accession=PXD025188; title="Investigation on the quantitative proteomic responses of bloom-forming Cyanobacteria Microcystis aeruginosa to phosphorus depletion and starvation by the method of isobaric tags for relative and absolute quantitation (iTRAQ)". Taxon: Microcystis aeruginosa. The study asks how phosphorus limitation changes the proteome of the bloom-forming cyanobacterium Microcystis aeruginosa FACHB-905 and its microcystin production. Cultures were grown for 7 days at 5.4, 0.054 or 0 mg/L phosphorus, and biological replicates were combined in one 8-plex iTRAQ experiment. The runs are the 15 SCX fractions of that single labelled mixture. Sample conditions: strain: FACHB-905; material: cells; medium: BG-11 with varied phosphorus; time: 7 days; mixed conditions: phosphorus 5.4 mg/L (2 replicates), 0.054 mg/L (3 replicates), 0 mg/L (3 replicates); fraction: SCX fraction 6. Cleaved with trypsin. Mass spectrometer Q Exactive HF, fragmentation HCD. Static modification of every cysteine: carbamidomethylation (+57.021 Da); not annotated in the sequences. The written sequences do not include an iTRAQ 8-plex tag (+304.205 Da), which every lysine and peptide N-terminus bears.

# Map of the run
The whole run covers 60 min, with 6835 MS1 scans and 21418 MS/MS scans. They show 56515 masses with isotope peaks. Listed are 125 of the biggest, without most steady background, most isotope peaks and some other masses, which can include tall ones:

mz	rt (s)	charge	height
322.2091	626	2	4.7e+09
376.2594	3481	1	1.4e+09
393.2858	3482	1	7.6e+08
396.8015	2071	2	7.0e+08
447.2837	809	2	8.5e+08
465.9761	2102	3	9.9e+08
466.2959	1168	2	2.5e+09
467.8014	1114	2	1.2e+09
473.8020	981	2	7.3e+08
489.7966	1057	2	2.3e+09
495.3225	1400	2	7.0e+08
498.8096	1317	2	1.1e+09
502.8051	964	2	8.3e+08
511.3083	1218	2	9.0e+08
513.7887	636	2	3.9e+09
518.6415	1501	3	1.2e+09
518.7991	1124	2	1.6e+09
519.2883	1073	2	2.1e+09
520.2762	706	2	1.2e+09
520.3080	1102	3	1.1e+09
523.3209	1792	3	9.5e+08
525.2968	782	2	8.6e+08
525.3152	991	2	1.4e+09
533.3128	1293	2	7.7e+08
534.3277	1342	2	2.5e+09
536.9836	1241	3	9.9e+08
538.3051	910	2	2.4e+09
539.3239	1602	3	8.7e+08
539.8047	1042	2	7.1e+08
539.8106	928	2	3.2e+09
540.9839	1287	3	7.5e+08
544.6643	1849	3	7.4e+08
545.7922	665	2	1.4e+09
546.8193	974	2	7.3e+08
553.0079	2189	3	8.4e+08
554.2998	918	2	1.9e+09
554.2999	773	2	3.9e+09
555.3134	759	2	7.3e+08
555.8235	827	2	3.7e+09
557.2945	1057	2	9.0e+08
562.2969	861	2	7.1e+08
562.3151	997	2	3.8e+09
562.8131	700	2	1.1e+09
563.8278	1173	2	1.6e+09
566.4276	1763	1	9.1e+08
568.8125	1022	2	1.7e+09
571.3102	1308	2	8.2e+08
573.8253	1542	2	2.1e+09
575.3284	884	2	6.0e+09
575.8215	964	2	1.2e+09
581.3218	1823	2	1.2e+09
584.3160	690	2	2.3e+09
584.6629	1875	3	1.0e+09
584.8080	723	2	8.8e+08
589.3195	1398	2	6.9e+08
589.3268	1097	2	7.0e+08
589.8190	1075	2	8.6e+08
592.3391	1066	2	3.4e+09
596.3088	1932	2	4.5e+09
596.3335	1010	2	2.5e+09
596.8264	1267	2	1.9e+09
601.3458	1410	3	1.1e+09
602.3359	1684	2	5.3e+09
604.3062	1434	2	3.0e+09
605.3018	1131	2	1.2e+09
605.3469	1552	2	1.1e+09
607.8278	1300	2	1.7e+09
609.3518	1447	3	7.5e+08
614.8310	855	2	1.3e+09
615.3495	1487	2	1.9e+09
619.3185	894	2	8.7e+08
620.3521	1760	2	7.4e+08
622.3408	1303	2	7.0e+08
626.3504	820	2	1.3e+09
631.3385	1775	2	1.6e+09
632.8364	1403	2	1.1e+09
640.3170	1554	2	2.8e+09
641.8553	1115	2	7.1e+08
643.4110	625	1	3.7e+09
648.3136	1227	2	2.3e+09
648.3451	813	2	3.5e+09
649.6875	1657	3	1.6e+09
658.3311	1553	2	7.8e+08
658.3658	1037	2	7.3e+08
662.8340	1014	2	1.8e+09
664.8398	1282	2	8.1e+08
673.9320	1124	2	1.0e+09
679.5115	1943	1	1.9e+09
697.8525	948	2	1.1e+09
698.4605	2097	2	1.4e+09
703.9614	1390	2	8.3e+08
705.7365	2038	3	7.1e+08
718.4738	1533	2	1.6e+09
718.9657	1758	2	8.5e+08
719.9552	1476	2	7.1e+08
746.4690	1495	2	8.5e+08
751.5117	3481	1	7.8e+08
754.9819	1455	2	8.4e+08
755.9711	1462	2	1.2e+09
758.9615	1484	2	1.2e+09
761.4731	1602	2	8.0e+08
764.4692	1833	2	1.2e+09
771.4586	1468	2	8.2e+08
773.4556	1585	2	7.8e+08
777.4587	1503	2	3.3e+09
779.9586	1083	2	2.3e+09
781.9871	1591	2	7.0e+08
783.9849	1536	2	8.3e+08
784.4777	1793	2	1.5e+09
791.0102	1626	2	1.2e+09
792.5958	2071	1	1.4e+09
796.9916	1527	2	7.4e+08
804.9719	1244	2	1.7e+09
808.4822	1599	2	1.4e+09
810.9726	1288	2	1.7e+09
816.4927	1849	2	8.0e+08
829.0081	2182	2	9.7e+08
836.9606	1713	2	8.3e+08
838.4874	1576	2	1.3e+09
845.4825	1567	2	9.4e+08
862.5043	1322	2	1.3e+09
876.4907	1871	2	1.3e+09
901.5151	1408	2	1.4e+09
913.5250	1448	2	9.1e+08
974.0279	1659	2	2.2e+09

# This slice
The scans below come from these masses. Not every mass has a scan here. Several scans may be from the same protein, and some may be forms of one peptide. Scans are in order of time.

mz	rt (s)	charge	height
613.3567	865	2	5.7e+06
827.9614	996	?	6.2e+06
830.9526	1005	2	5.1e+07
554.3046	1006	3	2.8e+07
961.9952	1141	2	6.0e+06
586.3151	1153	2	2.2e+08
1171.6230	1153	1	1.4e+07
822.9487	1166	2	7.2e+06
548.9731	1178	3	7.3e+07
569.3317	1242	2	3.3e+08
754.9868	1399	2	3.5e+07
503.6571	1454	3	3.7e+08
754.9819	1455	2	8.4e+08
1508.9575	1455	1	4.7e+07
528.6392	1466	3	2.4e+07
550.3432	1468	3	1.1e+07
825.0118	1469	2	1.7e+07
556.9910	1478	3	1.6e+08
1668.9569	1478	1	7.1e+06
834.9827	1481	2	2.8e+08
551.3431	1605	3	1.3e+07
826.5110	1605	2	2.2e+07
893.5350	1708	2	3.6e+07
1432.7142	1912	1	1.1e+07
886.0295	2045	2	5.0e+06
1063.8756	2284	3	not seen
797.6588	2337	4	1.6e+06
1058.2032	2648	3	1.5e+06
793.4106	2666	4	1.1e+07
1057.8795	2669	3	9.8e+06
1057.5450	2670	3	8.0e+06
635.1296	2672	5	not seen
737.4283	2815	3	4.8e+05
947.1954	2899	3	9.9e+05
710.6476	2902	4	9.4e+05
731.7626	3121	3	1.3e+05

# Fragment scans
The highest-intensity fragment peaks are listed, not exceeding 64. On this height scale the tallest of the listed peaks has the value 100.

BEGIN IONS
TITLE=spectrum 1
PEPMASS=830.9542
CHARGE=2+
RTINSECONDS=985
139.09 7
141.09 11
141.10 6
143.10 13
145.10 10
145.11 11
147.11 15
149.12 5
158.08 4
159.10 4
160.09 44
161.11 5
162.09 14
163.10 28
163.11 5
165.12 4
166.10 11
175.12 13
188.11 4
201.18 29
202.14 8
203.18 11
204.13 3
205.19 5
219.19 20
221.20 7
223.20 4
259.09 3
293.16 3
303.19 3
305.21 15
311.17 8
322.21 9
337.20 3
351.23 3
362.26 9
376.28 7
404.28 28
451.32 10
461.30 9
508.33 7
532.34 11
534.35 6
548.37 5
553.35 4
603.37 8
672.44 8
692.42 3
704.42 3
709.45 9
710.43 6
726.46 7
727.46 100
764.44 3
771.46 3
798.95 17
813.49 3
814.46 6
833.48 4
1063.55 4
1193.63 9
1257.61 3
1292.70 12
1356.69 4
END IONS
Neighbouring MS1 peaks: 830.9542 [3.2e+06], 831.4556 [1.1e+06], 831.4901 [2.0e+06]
Proposed peptides:
  VGAATETEM[+15.9949]K | fairly confident
Protein: Chaperonin GroEL (groEL1, B0JUI2)
Fragment annotation:
451.32,y(1)
1257.61,y(9)
404.28,b(1)
461.30,b(2)
532.34,b(3)
603.37,b(4)
704.42,b(5)
1063.55,b(8)
534.35,y(2)-64
764.44,y(4)-64
1193.63,y(9)-64
376.28,a(1)
798.95,p-64^2
305.21,tag ion

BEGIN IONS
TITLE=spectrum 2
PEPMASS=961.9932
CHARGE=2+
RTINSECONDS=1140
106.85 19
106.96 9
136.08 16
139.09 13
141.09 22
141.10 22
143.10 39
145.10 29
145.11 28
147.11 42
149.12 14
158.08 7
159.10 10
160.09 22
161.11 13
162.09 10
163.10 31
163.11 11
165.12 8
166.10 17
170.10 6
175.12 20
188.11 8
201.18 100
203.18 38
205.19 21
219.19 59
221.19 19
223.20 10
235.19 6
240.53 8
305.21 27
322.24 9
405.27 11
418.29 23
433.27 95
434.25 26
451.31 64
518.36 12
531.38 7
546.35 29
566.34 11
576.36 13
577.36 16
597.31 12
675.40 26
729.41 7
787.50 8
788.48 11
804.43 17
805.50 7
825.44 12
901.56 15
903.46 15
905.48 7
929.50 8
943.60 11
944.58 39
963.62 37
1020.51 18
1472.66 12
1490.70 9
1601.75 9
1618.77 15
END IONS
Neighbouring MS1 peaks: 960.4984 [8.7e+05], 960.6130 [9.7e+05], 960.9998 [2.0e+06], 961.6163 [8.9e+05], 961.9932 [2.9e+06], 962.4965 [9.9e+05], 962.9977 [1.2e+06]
Proposed peptides:
  QIEETDSSYDK | confident
Protein: Chaperonin GroEL (groEL1, B0JUI2)
Fragment annotation:
451.31,y(1)
566.34,y(2)
729.41,y(3)
903.46,y(5)
1490.70,y(10)
433.27,b(1)
546.35,b(2)
675.40,b(3)
804.43,b(4)
905.48,b(5)
1020.51,b(6)
1472.66,b(10)
405.27,a(1)
518.36,a(2)
136.08,immonium Y
305.21,tag ion

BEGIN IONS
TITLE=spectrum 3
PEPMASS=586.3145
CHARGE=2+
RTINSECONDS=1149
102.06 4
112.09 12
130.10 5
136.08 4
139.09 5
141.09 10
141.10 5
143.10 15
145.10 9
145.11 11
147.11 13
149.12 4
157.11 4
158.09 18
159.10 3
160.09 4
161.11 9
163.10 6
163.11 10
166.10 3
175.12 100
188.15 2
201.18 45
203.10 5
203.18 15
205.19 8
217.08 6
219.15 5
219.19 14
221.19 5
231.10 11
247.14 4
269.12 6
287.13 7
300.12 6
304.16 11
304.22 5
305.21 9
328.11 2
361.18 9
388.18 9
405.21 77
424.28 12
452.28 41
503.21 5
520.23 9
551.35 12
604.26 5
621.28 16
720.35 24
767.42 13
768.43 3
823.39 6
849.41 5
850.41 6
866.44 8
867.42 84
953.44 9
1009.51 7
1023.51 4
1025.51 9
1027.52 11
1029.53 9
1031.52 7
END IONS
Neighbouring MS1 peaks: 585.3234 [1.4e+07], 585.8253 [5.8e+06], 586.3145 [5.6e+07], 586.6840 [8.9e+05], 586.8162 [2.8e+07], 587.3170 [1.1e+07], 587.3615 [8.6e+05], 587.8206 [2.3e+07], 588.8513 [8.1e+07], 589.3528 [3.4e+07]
Proposed peptides:
  FVTDTER | confident
Protein: Chaperonin GroEL (groEL1, B0JUI2)
Fragment annotation:
175.12,y(1)
304.16,y(2)
405.21,y(3)
520.23,y(4)
621.28,y(5)
720.35,y(6)
452.28,b(1)
551.35,b(2)
767.42,b(4)
157.11,y(1)-18
158.09,y(1)-17
287.13,y(2)-17
388.18,y(3)-17
503.21,y(4)-17
604.26,y(5)-17
424.28,a(1)
203.10,int. TE-28
217.08,int. TD
231.10,int. TE
102.06,immonium E
112.09,immonium R-17

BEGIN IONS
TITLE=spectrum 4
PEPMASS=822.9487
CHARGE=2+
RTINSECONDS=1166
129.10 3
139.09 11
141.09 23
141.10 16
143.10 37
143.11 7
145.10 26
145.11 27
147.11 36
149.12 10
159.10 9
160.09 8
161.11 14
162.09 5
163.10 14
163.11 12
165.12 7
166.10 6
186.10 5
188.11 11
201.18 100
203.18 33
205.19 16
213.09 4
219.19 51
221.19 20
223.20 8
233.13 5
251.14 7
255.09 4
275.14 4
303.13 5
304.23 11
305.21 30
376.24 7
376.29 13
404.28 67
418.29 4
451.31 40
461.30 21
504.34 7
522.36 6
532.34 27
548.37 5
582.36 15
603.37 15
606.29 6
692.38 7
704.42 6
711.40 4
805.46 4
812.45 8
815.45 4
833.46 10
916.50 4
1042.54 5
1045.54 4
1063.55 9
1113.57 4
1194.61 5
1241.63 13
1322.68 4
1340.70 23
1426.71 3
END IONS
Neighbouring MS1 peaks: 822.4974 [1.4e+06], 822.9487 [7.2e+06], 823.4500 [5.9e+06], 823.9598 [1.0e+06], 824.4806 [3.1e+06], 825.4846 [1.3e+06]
Compared with scan 1, this peptide measures about 16.01 Da lighter. Recurring here: that scan's b(1), b(2), b(3), b(4), b(5), b(8) and y(1).
Proposed peptides:
  VGAATETEMK | fairly confident
Protein: Chaperonin GroEL (groEL1, B0JUI2)
Fragment annotation:
451.31,y(1)
582.36,y(2)
711.40,y(3)
812.45,y(4)
1042.54,y(6)
1113.57,y(7)
1241.63,y(9)
404.28,b(1)
461.30,b(2)
532.34,b(3)
603.37,b(4)
704.42,b(5)
833.46,b(6)
1063.55,b(8)
815.45,b(6)-18
916.50,b(7)-18
1045.54,b(8)-18
376.29,a(1)
504.34,a(3)
305.21,tag ion

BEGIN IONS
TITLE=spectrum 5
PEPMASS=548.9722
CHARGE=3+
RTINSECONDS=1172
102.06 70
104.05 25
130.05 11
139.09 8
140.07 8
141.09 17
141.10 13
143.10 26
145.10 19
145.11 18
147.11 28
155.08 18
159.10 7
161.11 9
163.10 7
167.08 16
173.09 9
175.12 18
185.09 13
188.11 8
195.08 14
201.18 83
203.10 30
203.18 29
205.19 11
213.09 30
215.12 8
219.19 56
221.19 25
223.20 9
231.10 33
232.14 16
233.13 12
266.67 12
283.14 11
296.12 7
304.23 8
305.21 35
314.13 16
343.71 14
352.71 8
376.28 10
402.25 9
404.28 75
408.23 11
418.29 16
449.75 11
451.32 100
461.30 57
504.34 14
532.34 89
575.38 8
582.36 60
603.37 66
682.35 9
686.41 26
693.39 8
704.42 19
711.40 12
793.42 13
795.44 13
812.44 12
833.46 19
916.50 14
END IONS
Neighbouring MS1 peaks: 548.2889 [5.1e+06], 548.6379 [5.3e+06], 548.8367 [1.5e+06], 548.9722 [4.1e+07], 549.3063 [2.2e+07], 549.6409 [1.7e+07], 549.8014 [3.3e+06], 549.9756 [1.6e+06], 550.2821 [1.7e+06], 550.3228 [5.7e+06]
Same neutral mass as scan 4, at another charge and at about the same time. Recurring here: that scan's b(3), b(4), b(5), b(6), y(1), y(2), y(3) and y(4).
Proposed peptides:
  VGAATETEMK | confident
Protein: Chaperonin GroEL (groEL1, B0JUI2)
Fragment annotation:
451.32,y(1)
582.36,y(2)
711.40,y(3)
812.44,y(4)
404.28,b(1)
461.30,b(2)
532.34,b(3)
603.37,b(4)
704.42,b(5)
833.46,b(6)
693.39,y(3)-18
686.41,b(5)-18
916.50,b(7)-18
376.28,a(1)
504.34,a(3)
575.38,a(4)
155.08,int. AT-18
173.09,int. AT
203.10,int. TE-28
213.09,int. TE-18
231.10,int. TE
102.06,immonium E
104.05,immonium M
305.21,tag ion

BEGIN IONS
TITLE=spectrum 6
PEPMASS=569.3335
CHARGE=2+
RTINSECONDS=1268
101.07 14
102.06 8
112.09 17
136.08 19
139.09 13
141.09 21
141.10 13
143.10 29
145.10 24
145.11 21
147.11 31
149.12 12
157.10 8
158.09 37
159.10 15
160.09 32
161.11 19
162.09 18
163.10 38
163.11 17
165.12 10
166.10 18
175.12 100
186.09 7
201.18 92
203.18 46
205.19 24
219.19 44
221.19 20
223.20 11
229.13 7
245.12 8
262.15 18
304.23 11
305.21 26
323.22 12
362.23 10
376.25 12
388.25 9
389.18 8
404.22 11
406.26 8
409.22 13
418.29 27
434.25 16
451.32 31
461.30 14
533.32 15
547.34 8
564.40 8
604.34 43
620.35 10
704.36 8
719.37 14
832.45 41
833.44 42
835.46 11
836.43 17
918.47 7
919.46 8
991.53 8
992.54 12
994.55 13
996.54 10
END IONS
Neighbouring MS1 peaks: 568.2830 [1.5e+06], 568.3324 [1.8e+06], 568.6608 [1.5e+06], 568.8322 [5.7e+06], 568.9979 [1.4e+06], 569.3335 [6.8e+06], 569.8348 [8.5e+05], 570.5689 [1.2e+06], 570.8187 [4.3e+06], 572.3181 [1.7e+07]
Proposed peptides:
  IDSLGTAR as its M+1 isotope | confident
Protein: Chaperonin GroEL (groEL1, B0JUI2)
Fragment annotation:
175.12,y(1)
404.22,y(4)
604.34,y(6)
719.37,y(7)
418.29,b(1)
533.32,b(2)
620.35,b(3)
158.09,y(1)-17
112.09,immonium R-17

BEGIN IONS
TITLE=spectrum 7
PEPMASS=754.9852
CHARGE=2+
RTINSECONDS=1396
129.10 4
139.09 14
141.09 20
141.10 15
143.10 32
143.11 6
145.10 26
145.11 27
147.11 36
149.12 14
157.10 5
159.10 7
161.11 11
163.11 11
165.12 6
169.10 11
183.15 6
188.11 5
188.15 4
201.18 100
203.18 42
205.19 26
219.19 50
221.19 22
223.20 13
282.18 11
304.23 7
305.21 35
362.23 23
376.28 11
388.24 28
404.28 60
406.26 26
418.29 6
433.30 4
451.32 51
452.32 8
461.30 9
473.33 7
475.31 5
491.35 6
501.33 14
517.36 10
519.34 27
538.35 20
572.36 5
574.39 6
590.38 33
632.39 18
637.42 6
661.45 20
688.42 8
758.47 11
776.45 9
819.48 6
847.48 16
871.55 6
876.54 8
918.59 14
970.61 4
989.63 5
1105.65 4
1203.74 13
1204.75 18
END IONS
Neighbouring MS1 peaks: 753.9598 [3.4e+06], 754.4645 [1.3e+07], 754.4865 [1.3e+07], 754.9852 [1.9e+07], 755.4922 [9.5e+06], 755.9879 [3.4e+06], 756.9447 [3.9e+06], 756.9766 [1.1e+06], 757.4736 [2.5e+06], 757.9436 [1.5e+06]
Proposed peptides:
  GVLNVTAVK | fairly confident
Protein: Chaperonin GroEL (groEL1, B0JUI2)
Fragment annotation:
451.32,y(1)
362.23,b(1)
461.30,b(2)
574.39,b(3)
688.42,b(4)
433.30,a(2)
305.21,tag ion

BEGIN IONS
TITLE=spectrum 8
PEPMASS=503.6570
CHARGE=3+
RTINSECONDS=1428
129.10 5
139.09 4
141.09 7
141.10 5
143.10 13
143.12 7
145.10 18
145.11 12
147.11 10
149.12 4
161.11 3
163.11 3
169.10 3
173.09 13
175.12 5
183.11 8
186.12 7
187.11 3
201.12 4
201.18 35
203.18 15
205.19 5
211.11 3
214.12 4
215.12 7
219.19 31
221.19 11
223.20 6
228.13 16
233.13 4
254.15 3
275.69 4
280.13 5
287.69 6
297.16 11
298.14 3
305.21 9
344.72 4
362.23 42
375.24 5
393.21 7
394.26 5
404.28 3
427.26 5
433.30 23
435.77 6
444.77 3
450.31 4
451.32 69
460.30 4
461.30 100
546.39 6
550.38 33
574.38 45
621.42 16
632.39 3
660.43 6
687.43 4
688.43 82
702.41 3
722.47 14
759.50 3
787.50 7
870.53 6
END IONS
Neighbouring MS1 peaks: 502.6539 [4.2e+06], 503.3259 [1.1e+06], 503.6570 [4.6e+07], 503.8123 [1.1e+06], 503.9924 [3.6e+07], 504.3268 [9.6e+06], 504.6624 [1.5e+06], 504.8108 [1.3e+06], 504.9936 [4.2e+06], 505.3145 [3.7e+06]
Same neutral mass as scan 7, in a different charge state. The peaks in common include scan 7's b(1), b(2), b(3), b(4) and y(1).
Proposed peptides:
  GVLNVTAVK | confident
Protein: Chaperonin GroEL (groEL1, B0JUI2)
Fragment annotation:
451.32,y(1)
550.38,y(2)
275.69,y(2)^2
621.42,y(3)
722.47,y(4)
362.23,b(1)
461.30,b(2)
574.38,b(3)
688.43,b(4)
787.50,b(5)
870.53,b(6)-18
433.30,a(2)
546.39,a(3)
660.43,a(4)
759.50,a(5)
145.10,int. TA-28
173.09,int. TA
183.11,int. VT-18
186.12,int. NV-28
201.12,int. VT
214.12,int. NV
228.13,int. LN
305.21,tag ion

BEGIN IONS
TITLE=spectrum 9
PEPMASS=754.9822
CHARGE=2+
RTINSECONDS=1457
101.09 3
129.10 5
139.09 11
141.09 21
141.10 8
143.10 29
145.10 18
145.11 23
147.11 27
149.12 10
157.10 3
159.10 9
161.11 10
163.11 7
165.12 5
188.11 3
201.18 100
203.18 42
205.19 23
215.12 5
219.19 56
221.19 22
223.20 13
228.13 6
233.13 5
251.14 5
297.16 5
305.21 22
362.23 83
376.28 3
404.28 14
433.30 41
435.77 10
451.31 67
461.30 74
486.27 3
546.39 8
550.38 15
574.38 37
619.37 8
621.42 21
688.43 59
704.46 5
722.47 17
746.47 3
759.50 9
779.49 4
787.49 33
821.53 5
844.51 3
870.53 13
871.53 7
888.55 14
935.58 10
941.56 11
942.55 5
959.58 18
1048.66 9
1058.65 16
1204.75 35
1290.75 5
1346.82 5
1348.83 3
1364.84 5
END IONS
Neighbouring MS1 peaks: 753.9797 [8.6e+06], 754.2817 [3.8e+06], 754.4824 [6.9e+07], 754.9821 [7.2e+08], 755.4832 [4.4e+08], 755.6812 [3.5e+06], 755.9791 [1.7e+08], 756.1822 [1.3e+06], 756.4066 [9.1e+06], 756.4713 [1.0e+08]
The same neutral mass as scan 8, in a different charge state and at about the same time. The peaks in common include that scan's b(2), b(3), b(4), b(5), y(1), y(2), y(3) and y(4).
Proposed peptides:
  GVLNVTAVK | confident
Protein: Chaperonin GroEL (groEL1, B0JUI2)
Fragment annotation:
451.31,y(1)
550.38,y(2)
621.42,y(3)
722.47,y(4)
821.53,y(5)
935.58,y(6)
1048.66,y(7)
362.23,b(1)
461.30,b(2)
574.38,b(3)
688.43,b(4)
787.49,b(5)
888.55,b(6)
959.58,b(7)
1058.65,b(8)
704.46,y(4)-18
870.53,b(6)-18
871.53,b(6)-17
941.56,b(7)-18
942.55,b(7)-17
433.30,a(2)
546.39,a(3)
759.50,a(5)
746.47,p-17^2
228.13,int. LN
305.21,tag ion

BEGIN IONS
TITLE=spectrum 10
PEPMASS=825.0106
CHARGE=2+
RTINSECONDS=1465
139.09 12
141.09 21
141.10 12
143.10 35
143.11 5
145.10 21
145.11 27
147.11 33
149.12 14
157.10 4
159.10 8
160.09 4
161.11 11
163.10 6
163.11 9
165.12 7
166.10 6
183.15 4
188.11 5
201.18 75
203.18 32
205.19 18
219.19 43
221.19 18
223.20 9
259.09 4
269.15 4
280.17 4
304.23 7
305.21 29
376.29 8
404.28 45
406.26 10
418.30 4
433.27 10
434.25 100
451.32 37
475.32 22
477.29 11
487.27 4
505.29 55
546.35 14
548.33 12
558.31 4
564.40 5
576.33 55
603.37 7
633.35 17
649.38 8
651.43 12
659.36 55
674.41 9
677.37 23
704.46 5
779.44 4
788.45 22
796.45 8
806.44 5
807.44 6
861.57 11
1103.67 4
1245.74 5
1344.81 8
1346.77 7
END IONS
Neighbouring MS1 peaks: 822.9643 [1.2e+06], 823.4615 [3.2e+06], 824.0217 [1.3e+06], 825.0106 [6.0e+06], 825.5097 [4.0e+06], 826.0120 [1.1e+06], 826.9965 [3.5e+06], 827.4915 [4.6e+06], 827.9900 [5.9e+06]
Proposed peptides:
  VAAGANPISLK | confident
Protein: Chaperonin GroEL (groEL1, B0JUI2)
Fragment annotation:
451.32,y(1)
564.40,y(2)
651.43,y(3)
861.57,y(5)
1103.67,y(8)
1245.74,y(10)
404.28,b(1)
475.32,b(2)
546.35,b(3)
603.37,b(4)
674.41,b(5)
788.45,b(6)
376.29,a(1)
305.21,tag ion

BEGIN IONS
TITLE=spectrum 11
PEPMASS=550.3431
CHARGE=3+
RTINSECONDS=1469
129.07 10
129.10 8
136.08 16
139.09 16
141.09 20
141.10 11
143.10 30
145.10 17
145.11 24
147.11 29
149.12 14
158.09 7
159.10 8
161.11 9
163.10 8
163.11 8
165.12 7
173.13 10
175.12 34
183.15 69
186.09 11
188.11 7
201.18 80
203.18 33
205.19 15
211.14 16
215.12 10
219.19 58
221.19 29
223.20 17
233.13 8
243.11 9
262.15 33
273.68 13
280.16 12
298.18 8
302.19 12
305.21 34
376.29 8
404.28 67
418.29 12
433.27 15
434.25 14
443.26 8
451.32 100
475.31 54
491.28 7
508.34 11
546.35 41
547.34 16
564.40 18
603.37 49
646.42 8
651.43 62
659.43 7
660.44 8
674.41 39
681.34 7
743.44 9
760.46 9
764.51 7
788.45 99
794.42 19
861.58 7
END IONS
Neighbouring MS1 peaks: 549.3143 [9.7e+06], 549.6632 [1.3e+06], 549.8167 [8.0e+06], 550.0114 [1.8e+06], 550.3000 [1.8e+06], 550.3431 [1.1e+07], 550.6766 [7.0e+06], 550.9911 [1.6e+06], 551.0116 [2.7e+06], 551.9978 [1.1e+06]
Same neutral mass as scan 10, in a different charge state and at about the same time. Recurring here: scan 10's b(2), b(3), b(4), b(5), b(6), y(1), y(2) and y(3).
Proposed peptides:
  VAAGANPISLK | confident
Protein: Chaperonin GroEL (groEL1, B0JUI2)
Fragment annotation:
451.32,y(1)
564.40,y(2)
651.43,y(3)
764.51,y(4)
404.28,b(1)
475.31,b(2)
546.35,b(3)
603.37,b(4)
674.41,b(5)
788.45,b(6)
376.29,a(1)
760.46,a(6)
243.11,int. GAN
280.16,int. PIS-18
298.18,int. PIS
305.21,tag ion

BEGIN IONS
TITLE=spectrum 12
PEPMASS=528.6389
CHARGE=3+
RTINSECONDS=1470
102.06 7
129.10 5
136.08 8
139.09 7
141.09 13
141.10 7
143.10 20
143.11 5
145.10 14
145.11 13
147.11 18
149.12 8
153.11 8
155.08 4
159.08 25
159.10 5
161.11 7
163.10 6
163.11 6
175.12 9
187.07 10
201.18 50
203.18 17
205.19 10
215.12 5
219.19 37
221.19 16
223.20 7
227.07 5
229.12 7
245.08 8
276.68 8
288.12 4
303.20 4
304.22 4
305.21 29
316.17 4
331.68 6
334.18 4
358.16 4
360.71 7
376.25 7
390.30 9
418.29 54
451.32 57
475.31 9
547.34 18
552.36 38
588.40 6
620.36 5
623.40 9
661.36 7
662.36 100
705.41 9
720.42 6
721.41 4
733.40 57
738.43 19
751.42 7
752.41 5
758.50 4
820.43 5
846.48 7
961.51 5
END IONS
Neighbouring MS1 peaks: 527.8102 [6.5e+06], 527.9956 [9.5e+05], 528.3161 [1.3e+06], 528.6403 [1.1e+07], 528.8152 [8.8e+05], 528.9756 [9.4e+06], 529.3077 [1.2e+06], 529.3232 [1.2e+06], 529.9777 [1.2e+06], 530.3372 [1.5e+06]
Proposed peptides:
  IEDALN[+0.9840]ATK | tentative
  LEDAIN[+0.9840]ATK | tentative
Protein: Chaperonin GroEL (groEL1, B0JUI2)
Fragment annotation (top candidate):
451.32,y(1)
552.36,y(2)
276.68,y(2)^2
623.40,y(3)
738.43,y(4)
418.29,b(1)
547.34,b(2)
662.36,b(3)
733.40,b(4)
846.48,b(5)
961.51,b(6)
303.20,y(3)-18^2
720.42,y(4)-18
360.71,y(4)-18^2
390.30,a(1)
705.41,a(4)
159.08,int. DA-28
187.07,int. DA
227.07,int. ED-18
229.12,int. LN[+0.9840]
245.08,int. ED
288.12,int. N[+0.9840]AT
102.06,immonium E
305.21,tag ion

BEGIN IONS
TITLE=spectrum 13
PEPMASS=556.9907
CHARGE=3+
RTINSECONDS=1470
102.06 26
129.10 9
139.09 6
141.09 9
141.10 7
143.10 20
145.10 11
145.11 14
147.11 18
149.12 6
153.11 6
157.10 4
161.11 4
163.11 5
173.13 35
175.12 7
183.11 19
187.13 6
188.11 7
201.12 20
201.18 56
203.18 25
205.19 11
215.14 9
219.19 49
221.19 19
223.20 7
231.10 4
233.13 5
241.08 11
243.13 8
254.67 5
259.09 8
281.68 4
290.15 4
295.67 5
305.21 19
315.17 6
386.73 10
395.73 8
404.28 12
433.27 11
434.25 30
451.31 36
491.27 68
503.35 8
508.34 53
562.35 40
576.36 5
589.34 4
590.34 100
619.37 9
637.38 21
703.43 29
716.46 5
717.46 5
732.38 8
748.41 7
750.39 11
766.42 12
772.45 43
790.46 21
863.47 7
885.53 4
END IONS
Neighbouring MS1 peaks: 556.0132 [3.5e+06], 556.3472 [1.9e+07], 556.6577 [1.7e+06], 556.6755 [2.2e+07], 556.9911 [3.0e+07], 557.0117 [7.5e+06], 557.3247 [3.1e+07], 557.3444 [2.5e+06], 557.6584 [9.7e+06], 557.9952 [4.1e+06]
Proposed peptides:
  EGVISLEEGK | confident
Protein: Chaperonin GroEL (groEL1, B0JUI2)
Fragment annotation:
451.31,y(1)
508.34,y(2)
254.67,y(2)^2
637.38,y(3)
766.42,y(4)
434.25,b(1)
491.27,b(2)
590.34,b(3)
703.43,b(4)
790.46,b(5)
619.37,y(3)-18
748.41,y(4)-18
772.45,b(5)-18
885.53,b(6)-18
562.35,a(3)
129.10,int. GV-28
157.10,int. GV
173.13,int. IS-28
183.11,int. IS-18
201.12,int. IS
215.14,int. LE-28
231.10,int. EE-28
241.08,int. EE-18
243.13,int. LE
259.09,int. EE
102.06,immonium E
305.21,tag ion

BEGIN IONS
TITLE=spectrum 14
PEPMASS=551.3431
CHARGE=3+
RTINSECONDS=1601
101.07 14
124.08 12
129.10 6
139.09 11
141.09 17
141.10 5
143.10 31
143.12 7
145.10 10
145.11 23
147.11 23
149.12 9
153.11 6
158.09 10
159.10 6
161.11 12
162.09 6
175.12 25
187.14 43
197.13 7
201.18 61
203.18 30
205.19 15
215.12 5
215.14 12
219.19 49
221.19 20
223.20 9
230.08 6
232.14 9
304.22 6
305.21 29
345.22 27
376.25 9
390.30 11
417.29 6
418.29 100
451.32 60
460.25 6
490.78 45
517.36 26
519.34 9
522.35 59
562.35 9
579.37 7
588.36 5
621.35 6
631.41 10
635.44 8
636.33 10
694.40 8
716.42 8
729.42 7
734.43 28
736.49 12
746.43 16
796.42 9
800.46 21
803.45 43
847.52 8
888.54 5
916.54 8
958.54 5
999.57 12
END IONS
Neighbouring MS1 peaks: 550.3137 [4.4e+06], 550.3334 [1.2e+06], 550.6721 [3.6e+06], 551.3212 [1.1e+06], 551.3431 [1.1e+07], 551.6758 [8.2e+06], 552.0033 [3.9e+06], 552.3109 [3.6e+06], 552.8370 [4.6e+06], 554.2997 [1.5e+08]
Proposed peptides:
  IVNDGITIAK | confident
Protein: Chaperonin GroEL (groEL1, B0JUI2)
Fragment annotation:
451.32,y(1)
522.35,y(2)
635.44,y(3)
418.29,b(1)
517.36,b(2)
631.41,b(3)
746.43,b(4)
803.45,b(5)
916.54,b(6)
999.57,b(7)-18
390.30,a(1)
888.54,a(6)
305.21,tag ion

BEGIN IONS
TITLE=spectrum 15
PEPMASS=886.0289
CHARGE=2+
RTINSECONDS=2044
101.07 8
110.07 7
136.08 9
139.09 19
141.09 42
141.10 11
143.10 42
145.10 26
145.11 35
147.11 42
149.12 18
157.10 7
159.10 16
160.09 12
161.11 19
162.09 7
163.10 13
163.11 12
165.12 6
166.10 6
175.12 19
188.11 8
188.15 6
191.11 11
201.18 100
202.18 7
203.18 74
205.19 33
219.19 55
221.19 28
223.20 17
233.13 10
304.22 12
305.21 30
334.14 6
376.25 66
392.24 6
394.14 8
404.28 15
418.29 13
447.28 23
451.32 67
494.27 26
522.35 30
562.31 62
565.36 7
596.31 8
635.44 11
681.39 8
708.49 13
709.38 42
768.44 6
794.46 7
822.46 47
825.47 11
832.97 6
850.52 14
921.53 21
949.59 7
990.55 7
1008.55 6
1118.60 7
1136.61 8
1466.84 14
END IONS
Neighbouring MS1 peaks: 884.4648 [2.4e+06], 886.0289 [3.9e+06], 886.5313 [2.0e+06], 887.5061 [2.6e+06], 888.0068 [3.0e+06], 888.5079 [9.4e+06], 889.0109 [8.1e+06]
Proposed peptides:
  AADFLVSQIAK | confident
Protein: Chaperonin GroEL (groEL1, B0JUI2)
Fragment annotation:
451.32,y(1)
522.35,y(2)
635.44,y(3)
850.52,y(5)
949.59,y(6)
376.25,b(1)
447.28,b(2)
562.31,b(3)
709.38,b(4)
822.46,b(5)
921.53,b(6)
1008.55,b(7)
1136.61,b(8)
990.55,b(7)-18
1118.60,b(8)-18
681.39,a(4)
794.46,a(5)
334.14,int. ADF
101.07,immonium Q
305.21,tag ion

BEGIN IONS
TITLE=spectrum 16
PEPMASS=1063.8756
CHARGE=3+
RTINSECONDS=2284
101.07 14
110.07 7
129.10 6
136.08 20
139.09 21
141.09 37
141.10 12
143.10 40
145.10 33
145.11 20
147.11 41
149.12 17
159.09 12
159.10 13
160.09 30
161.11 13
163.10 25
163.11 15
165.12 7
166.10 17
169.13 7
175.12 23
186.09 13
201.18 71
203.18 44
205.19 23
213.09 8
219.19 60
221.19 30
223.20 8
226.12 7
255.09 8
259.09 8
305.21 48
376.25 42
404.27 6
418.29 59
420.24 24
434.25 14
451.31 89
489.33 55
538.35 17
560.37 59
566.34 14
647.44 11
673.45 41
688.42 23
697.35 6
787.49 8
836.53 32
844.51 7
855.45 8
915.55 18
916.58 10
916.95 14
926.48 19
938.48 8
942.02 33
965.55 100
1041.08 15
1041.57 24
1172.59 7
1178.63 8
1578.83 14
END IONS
Proposed peptides:
  AIAQVGAISAGNDDEVGQM[+15.9949]IASAMDK as its M+3 isotope | tentative
  AIAQVGAISAGN[+0.9840]DDEVGQM[+15.9949]IASAMDK as its M+2 isotope | doubtful
  AIAQVGAISAGNDDEVGQ[+0.9840]M[+15.9949]IASAMDK as its M+2 isotope | doubtful
Protein: Chaperonin GroEL (groEL1, B0JUI2)
Fragment annotation (top candidate):
451.31,y(1)
566.34,y(2)
855.45,y(5)
926.48,y(6)
376.25,b(1)
489.33,b(2)
560.37,b(3)
688.42,b(4)
787.49,b(5)
844.51,b(6)
915.55,b(7)
101.07,immonium Q
305.21,tag ion

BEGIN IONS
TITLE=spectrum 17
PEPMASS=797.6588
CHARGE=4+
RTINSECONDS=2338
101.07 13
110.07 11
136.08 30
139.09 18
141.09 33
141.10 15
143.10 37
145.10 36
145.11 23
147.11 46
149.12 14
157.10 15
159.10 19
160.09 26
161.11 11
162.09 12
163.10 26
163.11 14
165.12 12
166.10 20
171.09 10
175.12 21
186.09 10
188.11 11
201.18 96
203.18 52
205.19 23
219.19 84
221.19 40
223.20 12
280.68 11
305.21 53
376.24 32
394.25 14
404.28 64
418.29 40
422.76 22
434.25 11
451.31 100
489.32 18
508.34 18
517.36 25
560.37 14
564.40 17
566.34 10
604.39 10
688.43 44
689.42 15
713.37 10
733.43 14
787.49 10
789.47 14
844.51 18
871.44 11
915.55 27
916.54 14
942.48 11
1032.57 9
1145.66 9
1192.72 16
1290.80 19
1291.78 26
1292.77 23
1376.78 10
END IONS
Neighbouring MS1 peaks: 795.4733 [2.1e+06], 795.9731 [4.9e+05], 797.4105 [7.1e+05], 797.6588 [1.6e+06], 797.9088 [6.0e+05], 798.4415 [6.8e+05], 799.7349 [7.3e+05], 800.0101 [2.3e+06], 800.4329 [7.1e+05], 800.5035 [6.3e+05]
Proposed peptides:
  AIAQVGAISAGNDDEVGQMIASAM[+15.9949]DK as its M+1 isotope | leaning
  AIAQVGAISAGN[+0.9840]DDEVGQMIASAM[+15.9949]DK | doubtful
Protein: Chaperonin GroEL (groEL1, B0JUI2)
Fragment annotation (top candidate):
451.31,y(1)
566.34,y(2)
713.37,y(3)
871.44,y(5)
942.48,y(6)
376.24,b(1)
560.37,b(3)
688.43,b(4)
787.49,b(5)
844.51,b(6)
915.55,b(7)
101.07,immonium Q
305.21,tag ion

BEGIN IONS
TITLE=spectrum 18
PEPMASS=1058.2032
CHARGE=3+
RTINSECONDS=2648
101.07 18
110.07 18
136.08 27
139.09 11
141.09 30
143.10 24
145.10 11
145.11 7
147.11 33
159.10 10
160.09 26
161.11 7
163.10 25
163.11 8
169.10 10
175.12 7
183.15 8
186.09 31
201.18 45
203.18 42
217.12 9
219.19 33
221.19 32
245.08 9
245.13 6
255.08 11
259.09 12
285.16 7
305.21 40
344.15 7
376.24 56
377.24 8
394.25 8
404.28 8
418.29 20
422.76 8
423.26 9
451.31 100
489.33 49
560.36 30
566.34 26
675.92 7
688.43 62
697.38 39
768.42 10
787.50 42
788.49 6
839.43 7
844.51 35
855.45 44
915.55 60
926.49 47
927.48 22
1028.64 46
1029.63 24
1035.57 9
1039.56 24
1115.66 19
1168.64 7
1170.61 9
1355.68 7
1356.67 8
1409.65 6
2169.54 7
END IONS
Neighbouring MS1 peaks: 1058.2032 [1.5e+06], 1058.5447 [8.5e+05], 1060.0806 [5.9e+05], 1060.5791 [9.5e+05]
Proposed peptides:
  AIAQVGAISAGN[+0.9840]DDEVGQMIASAMDK as its M+1 isotope | leaning
  AIAQVGAISAGNDDEVGQ[+0.9840]MIASAMDK as its M+1 isotope | doubtful
  AIAQVGAISAGN[+0.9840]DDEVGQ[+0.9840]MIASAMDK | doubtful
Protein: Chaperonin GroEL (groEL1, B0JUI2)
Fragment annotation (top candidate):
451.31,y(1)
566.34,y(2)
697.38,y(3)
768.42,y(4)
855.45,y(5)
926.49,y(6)
1039.56,y(7)
1170.61,y(8)
1355.68,y(10)
376.24,b(1)
489.33,b(2)
560.36,b(3)
688.43,b(4)
787.50,b(5)
844.51,b(6)
915.55,b(7)
1028.64,b(8)
1115.66,b(9)
186.09,int. GQ
245.08,int. DE
245.13,int. MI
101.07,immonium Q

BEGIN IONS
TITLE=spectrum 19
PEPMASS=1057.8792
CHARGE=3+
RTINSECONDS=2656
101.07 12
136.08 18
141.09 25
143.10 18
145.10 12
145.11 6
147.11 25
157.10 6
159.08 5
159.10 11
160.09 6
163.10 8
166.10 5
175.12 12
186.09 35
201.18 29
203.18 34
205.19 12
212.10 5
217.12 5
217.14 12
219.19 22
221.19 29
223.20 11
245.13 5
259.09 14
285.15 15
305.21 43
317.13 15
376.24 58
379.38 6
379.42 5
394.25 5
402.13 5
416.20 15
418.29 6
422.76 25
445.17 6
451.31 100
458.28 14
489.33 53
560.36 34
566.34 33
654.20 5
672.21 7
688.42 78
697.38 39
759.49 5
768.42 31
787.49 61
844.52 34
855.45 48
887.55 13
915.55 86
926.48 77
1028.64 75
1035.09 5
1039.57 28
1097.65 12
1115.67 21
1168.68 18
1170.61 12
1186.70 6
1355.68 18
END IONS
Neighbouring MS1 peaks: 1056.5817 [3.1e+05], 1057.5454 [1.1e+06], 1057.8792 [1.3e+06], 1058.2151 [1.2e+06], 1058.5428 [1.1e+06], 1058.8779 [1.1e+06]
Proposed peptides:
  AIAQVGAISAGNDDEVGQMIASAMDK as its M+1 isotope | fairly confident
  AIAQVGAISAGN[+0.9840]DDEVGQMIASAMDK | doubtful
Protein: Chaperonin GroEL (groEL1, B0JUI2)
Fragment annotation (top candidate):
451.31,y(1)
566.34,y(2)
697.38,y(3)
768.42,y(4)
855.45,y(5)
926.48,y(6)
1039.57,y(7)
1170.61,y(8)
1355.68,y(10)
376.24,b(1)
489.33,b(2)
560.36,b(3)
688.42,b(4)
787.49,b(5)
844.52,b(6)
915.55,b(7)
1028.64,b(8)
1115.67,b(9)
1186.70,b(10)
1097.65,b(9)-18
1168.68,b(10)-18
157.10,int. VG
159.08,int. SA
186.09,int. GQ
217.14,int. MI-28
245.13,int. MI
285.15,int. QVG
317.13,int. GQM
101.07,immonium Q

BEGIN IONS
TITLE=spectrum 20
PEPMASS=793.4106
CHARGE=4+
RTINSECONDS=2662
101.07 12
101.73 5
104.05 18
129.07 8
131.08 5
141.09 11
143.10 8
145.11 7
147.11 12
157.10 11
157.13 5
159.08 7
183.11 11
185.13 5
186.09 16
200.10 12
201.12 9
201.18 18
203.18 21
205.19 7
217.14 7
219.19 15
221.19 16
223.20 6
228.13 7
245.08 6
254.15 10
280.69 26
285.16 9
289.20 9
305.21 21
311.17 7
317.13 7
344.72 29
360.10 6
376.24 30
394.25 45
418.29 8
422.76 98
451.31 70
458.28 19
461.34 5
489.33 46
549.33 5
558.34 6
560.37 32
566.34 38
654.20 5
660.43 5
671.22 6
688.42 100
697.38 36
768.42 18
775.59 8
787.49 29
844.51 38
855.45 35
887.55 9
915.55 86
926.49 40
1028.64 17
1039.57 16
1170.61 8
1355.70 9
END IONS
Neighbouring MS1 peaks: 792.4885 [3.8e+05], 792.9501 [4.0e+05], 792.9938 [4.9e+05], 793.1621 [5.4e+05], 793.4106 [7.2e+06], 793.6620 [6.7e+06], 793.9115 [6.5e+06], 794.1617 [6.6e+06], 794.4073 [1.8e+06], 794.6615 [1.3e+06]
Proposed peptides:
  AIAQVGAISAGNDDEVGQMIASAMDK | confident
Protein: Chaperonin GroEL (groEL1, B0JUI2)
Fragment annotation:
451.31,y(1)
566.34,y(2)
697.38,y(3)
768.42,y(4)
855.45,y(5)
926.49,y(6)
1039.57,y(7)
1170.61,y(8)
1355.70,y(10)
376.24,b(1)
489.33,b(2)
560.37,b(3)
688.42,b(4)
787.49,b(5)
844.51,b(6)
915.55,b(7)
1028.64,b(8)
461.34,a(2)
660.43,a(4)
887.55,a(7)
129.07,int. GA
131.08,int. SA-28
157.10,int. VG
157.13,int. IA-28
159.08,int. SA
183.11,int. IS-18
185.13,int. IA
186.09,int. GQ
200.10,int. AQ
201.12,int. IS
228.13,int. QV
245.08,int. DE
285.16,int. QVG
317.13,int. GQM
360.10,int. DDE
101.07,immonium Q
104.05,immonium M
305.21,tag ion

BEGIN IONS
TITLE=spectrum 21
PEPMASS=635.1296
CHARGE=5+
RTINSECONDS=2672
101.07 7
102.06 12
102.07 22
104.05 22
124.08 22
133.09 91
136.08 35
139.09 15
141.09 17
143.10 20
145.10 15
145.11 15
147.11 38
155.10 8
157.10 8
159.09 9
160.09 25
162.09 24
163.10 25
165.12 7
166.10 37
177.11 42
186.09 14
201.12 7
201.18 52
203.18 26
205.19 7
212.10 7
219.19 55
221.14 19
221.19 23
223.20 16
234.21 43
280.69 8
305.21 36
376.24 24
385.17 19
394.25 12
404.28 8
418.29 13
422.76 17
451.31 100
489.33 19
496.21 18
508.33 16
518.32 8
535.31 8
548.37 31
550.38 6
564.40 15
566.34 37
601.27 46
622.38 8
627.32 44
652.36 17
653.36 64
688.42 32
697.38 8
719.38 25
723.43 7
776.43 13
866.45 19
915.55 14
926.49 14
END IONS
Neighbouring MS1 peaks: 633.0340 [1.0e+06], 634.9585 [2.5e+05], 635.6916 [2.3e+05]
Proposed peptides:
  AIAQVGAISAGNDDEVGQMIASAMDK as its M+1 isotope | leaning
  AIAQVGAISAGN[+0.9840]DDEVGQMIASAMDK | doubtful
Protein: Chaperonin GroEL (groEL1, B0JUI2)
Fragment annotation (top candidate):
451.31,y(1)
566.34,y(2)
697.38,y(3)
926.49,y(6)
376.24,b(1)
489.33,b(2)
688.42,b(4)
915.55,b(7)
101.07,immonium Q
102.06,immonium E
104.05,immonium M
305.21,tag ion

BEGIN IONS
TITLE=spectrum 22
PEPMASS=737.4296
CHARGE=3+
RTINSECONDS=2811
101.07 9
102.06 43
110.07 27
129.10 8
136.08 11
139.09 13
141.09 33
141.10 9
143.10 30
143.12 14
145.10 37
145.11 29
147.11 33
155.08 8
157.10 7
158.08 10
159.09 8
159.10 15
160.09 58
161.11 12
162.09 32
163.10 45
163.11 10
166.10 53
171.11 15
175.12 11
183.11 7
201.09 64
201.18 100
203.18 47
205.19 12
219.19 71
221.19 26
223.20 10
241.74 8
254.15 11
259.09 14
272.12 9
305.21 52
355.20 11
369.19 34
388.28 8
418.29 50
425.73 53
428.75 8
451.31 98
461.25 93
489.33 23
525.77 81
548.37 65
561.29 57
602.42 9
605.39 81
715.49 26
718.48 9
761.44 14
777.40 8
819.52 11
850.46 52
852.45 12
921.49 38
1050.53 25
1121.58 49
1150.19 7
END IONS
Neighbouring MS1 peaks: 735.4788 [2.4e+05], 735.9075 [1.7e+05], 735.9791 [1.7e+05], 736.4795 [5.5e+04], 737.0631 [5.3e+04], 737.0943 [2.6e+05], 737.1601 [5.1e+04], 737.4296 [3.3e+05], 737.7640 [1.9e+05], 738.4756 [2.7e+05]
Proposed peptides:
  GM[+15.9949]DLLAEAVAVTLGPK as its M+1 isotope | confident
Protein: Chaperonin GroEL (groEL1, B0JUI2)
Fragment annotation:
451.31,y(1)
548.37,y(2)
605.39,y(3)
718.48,y(4)
819.52,y(5)
850.46,b(5)
921.49,b(6)
1050.53,b(7)
1121.58,b(8)
272.12,int. AEA
102.06,immonium E
305.21,tag ion

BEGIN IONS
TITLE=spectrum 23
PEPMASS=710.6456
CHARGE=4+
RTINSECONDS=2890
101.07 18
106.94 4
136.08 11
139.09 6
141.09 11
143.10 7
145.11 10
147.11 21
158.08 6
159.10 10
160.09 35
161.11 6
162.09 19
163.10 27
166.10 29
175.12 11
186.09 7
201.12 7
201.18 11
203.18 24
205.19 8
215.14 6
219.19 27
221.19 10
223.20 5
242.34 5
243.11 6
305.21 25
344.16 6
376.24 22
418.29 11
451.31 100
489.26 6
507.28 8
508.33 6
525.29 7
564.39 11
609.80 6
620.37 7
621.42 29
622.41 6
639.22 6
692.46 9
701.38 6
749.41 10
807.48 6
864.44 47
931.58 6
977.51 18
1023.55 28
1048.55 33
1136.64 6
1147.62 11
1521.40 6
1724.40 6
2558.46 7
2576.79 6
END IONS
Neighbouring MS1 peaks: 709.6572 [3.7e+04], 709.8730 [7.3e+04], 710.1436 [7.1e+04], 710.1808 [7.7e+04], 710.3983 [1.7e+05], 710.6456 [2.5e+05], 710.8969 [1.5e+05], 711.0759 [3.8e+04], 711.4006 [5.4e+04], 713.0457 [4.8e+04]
Proposed peptides:
  AMLEDIAVLTGGQVISEDAGLK as its M+1 isotope | fairly confident
  AMLEDIAVLTGGQ[+0.9840]VISEDAGLK | doubtful
Protein: Chaperonin GroEL (groEL1, B0JUI2)
Fragment annotation (top candidate):
451.31,y(1)
564.39,y(2)
621.42,y(3)
692.46,y(4)
807.48,y(5)
1023.55,y(7)
1136.64,y(8)
376.24,b(1)
507.28,b(2)
620.37,b(3)
749.41,b(4)
864.44,b(5)
977.51,b(6)
1048.55,b(7)
1147.62,b(8)
489.26,b(2)-18
186.09,int. GQ
243.11,int. GGQ
101.07,immonium Q
305.21,tag ion

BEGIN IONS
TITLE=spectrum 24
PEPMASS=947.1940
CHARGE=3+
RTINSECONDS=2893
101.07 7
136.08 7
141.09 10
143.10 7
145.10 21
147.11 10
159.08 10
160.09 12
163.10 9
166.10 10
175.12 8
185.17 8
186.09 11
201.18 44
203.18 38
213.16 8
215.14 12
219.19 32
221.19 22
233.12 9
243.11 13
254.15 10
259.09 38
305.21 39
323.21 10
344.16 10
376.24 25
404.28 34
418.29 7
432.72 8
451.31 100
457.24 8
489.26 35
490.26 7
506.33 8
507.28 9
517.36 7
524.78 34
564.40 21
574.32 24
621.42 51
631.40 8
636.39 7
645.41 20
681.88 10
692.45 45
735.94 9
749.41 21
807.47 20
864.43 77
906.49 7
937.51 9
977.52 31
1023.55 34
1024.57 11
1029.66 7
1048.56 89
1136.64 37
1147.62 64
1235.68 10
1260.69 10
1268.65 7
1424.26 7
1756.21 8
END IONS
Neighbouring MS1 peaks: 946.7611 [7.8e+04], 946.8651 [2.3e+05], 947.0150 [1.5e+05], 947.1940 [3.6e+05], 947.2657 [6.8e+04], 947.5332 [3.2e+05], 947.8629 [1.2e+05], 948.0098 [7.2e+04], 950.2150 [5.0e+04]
Proposed peptides:
  AMLEDIAVLTGGQVISEDAGLK as its M+1 isotope | confident
Protein: Chaperonin GroEL (groEL1, B0JUI2)
Fragment annotation:
451.31,y(1)
564.40,y(2)
621.42,y(3)
692.45,y(4)
807.47,y(5)
1023.55,y(7)
1136.64,y(8)
1235.68,y(9)
376.24,b(1)
507.28,b(2)
749.41,b(4)
864.43,b(5)
977.52,b(6)
1048.56,b(7)
1147.62,b(8)
1260.69,b(9)
159.08,int. TG
186.09,int. GQ
215.14,int. LT
243.11,int. GGQ
101.07,immonium Q
305.21,tag ion

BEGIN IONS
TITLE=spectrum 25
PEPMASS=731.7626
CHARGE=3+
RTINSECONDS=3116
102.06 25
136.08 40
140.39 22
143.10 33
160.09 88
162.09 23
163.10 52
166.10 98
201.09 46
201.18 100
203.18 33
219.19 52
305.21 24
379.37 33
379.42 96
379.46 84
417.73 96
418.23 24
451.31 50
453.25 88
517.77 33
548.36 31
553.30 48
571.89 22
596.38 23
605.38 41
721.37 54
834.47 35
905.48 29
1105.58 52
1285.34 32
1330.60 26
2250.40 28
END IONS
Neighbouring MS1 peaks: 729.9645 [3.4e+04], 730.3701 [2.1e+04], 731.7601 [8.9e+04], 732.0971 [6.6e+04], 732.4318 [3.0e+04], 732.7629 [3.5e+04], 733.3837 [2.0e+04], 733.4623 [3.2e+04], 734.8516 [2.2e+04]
Proposed peptides:
  GMDLLAEAVAVTLGPK | fairly confident
Protein: Chaperonin GroEL (groEL1, B0JUI2)
Fragment annotation:
451.31,y(1)
548.36,y(2)
605.38,y(3)
721.37,b(4)
834.47,b(5)
905.48,b(6)
1105.58,b(8)
305.21,tag ion

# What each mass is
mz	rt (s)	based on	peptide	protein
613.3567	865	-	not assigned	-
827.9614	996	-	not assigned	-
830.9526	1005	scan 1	VGAATETEM[+15.9949]K	groEL1
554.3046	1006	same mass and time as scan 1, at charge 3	VGAATETEM[+15.9949]K	groEL1
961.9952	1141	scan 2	QIEETDSSYDK	groEL1
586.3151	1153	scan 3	FVTDTER	groEL1
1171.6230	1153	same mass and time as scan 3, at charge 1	FVTDTER	groEL1
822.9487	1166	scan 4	VGAATETEMK	groEL1
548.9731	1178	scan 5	VGAATETEMK	groEL1
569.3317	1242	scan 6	IDSLGTAR as its M+1 isotope	groEL1
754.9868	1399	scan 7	GVLNVTAVK	groEL1
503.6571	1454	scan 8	GVLNVTAVK	groEL1
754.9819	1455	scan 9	GVLNVTAVK	groEL1
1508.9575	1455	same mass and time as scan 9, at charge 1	GVLNVTAVK	groEL1
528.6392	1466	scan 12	IEDALN[+0.9840]ATK (I or L uncertain)	groEL1
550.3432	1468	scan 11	VAAGANPISLK	groEL1
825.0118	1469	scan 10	VAAGANPISLK	groEL1
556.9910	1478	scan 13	EGVISLEEGK	groEL1
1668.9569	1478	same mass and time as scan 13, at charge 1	EGVISLEEGK	groEL1
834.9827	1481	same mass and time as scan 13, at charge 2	EGVISLEEGK	groEL1
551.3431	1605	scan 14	IVNDGITIAK	groEL1
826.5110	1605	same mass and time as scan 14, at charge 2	IVNDGITIAK	groEL1
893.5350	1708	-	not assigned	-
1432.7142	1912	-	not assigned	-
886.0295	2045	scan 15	AADFLVSQIAK	groEL1
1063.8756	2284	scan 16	AIAQVGAISAGNDDEVGQM[+15.9949]IASAMDK as its M+3 isotope (uncertain)	groEL1
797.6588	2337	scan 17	AIAQVGAISAGNDDEVGQMIASAM[+15.9949]DK as its M+1 isotope (uncertain)	groEL1
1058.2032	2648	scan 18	AIAQVGAISAGN[+0.9840]DDEVGQMIASAMDK as its M+1 isotope (uncertain)	groEL1
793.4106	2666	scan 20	AIAQVGAISAGNDDEVGQMIASAMDK	groEL1
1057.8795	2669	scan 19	AIAQVGAISAGNDDEVGQMIASAMDK as its M+1 isotope	groEL1
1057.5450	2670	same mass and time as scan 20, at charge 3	AIAQVGAISAGNDDEVGQMIASAMDK	groEL1
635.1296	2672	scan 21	AIAQVGAISAGNDDEVGQMIASAMDK as its M+1 isotope (uncertain)	groEL1
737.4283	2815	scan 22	GM[+15.9949]DLLAEAVAVTLGPK as its M+1 isotope	groEL1
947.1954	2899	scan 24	AMLEDIAVLTGGQVISEDAGLK as its M+1 isotope	groEL1
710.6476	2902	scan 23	AMLEDIAVLTGGQVISEDAGLK as its M+1 isotope	groEL1
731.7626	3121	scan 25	GMDLLAEAVAVTLGPK	groEL1

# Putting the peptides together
- Scans 1, 2, 3, 4, 5, 6, 7, 8, 9, 10, 11, 12, 13, 14, 15, 16, 17, 18, 19, 20, 21, 22, 23, 24 and 25: 13 peptides of Chaperonin GroEL (groEL1, B0JUI2). These scans cover residues 18-33, 48-57, 106-116, 122-132, 142-167, 171-180, 203-209, 268-276, 286-307, 313-320, 350-360, 379-388 and 394-402 of its 541 residues.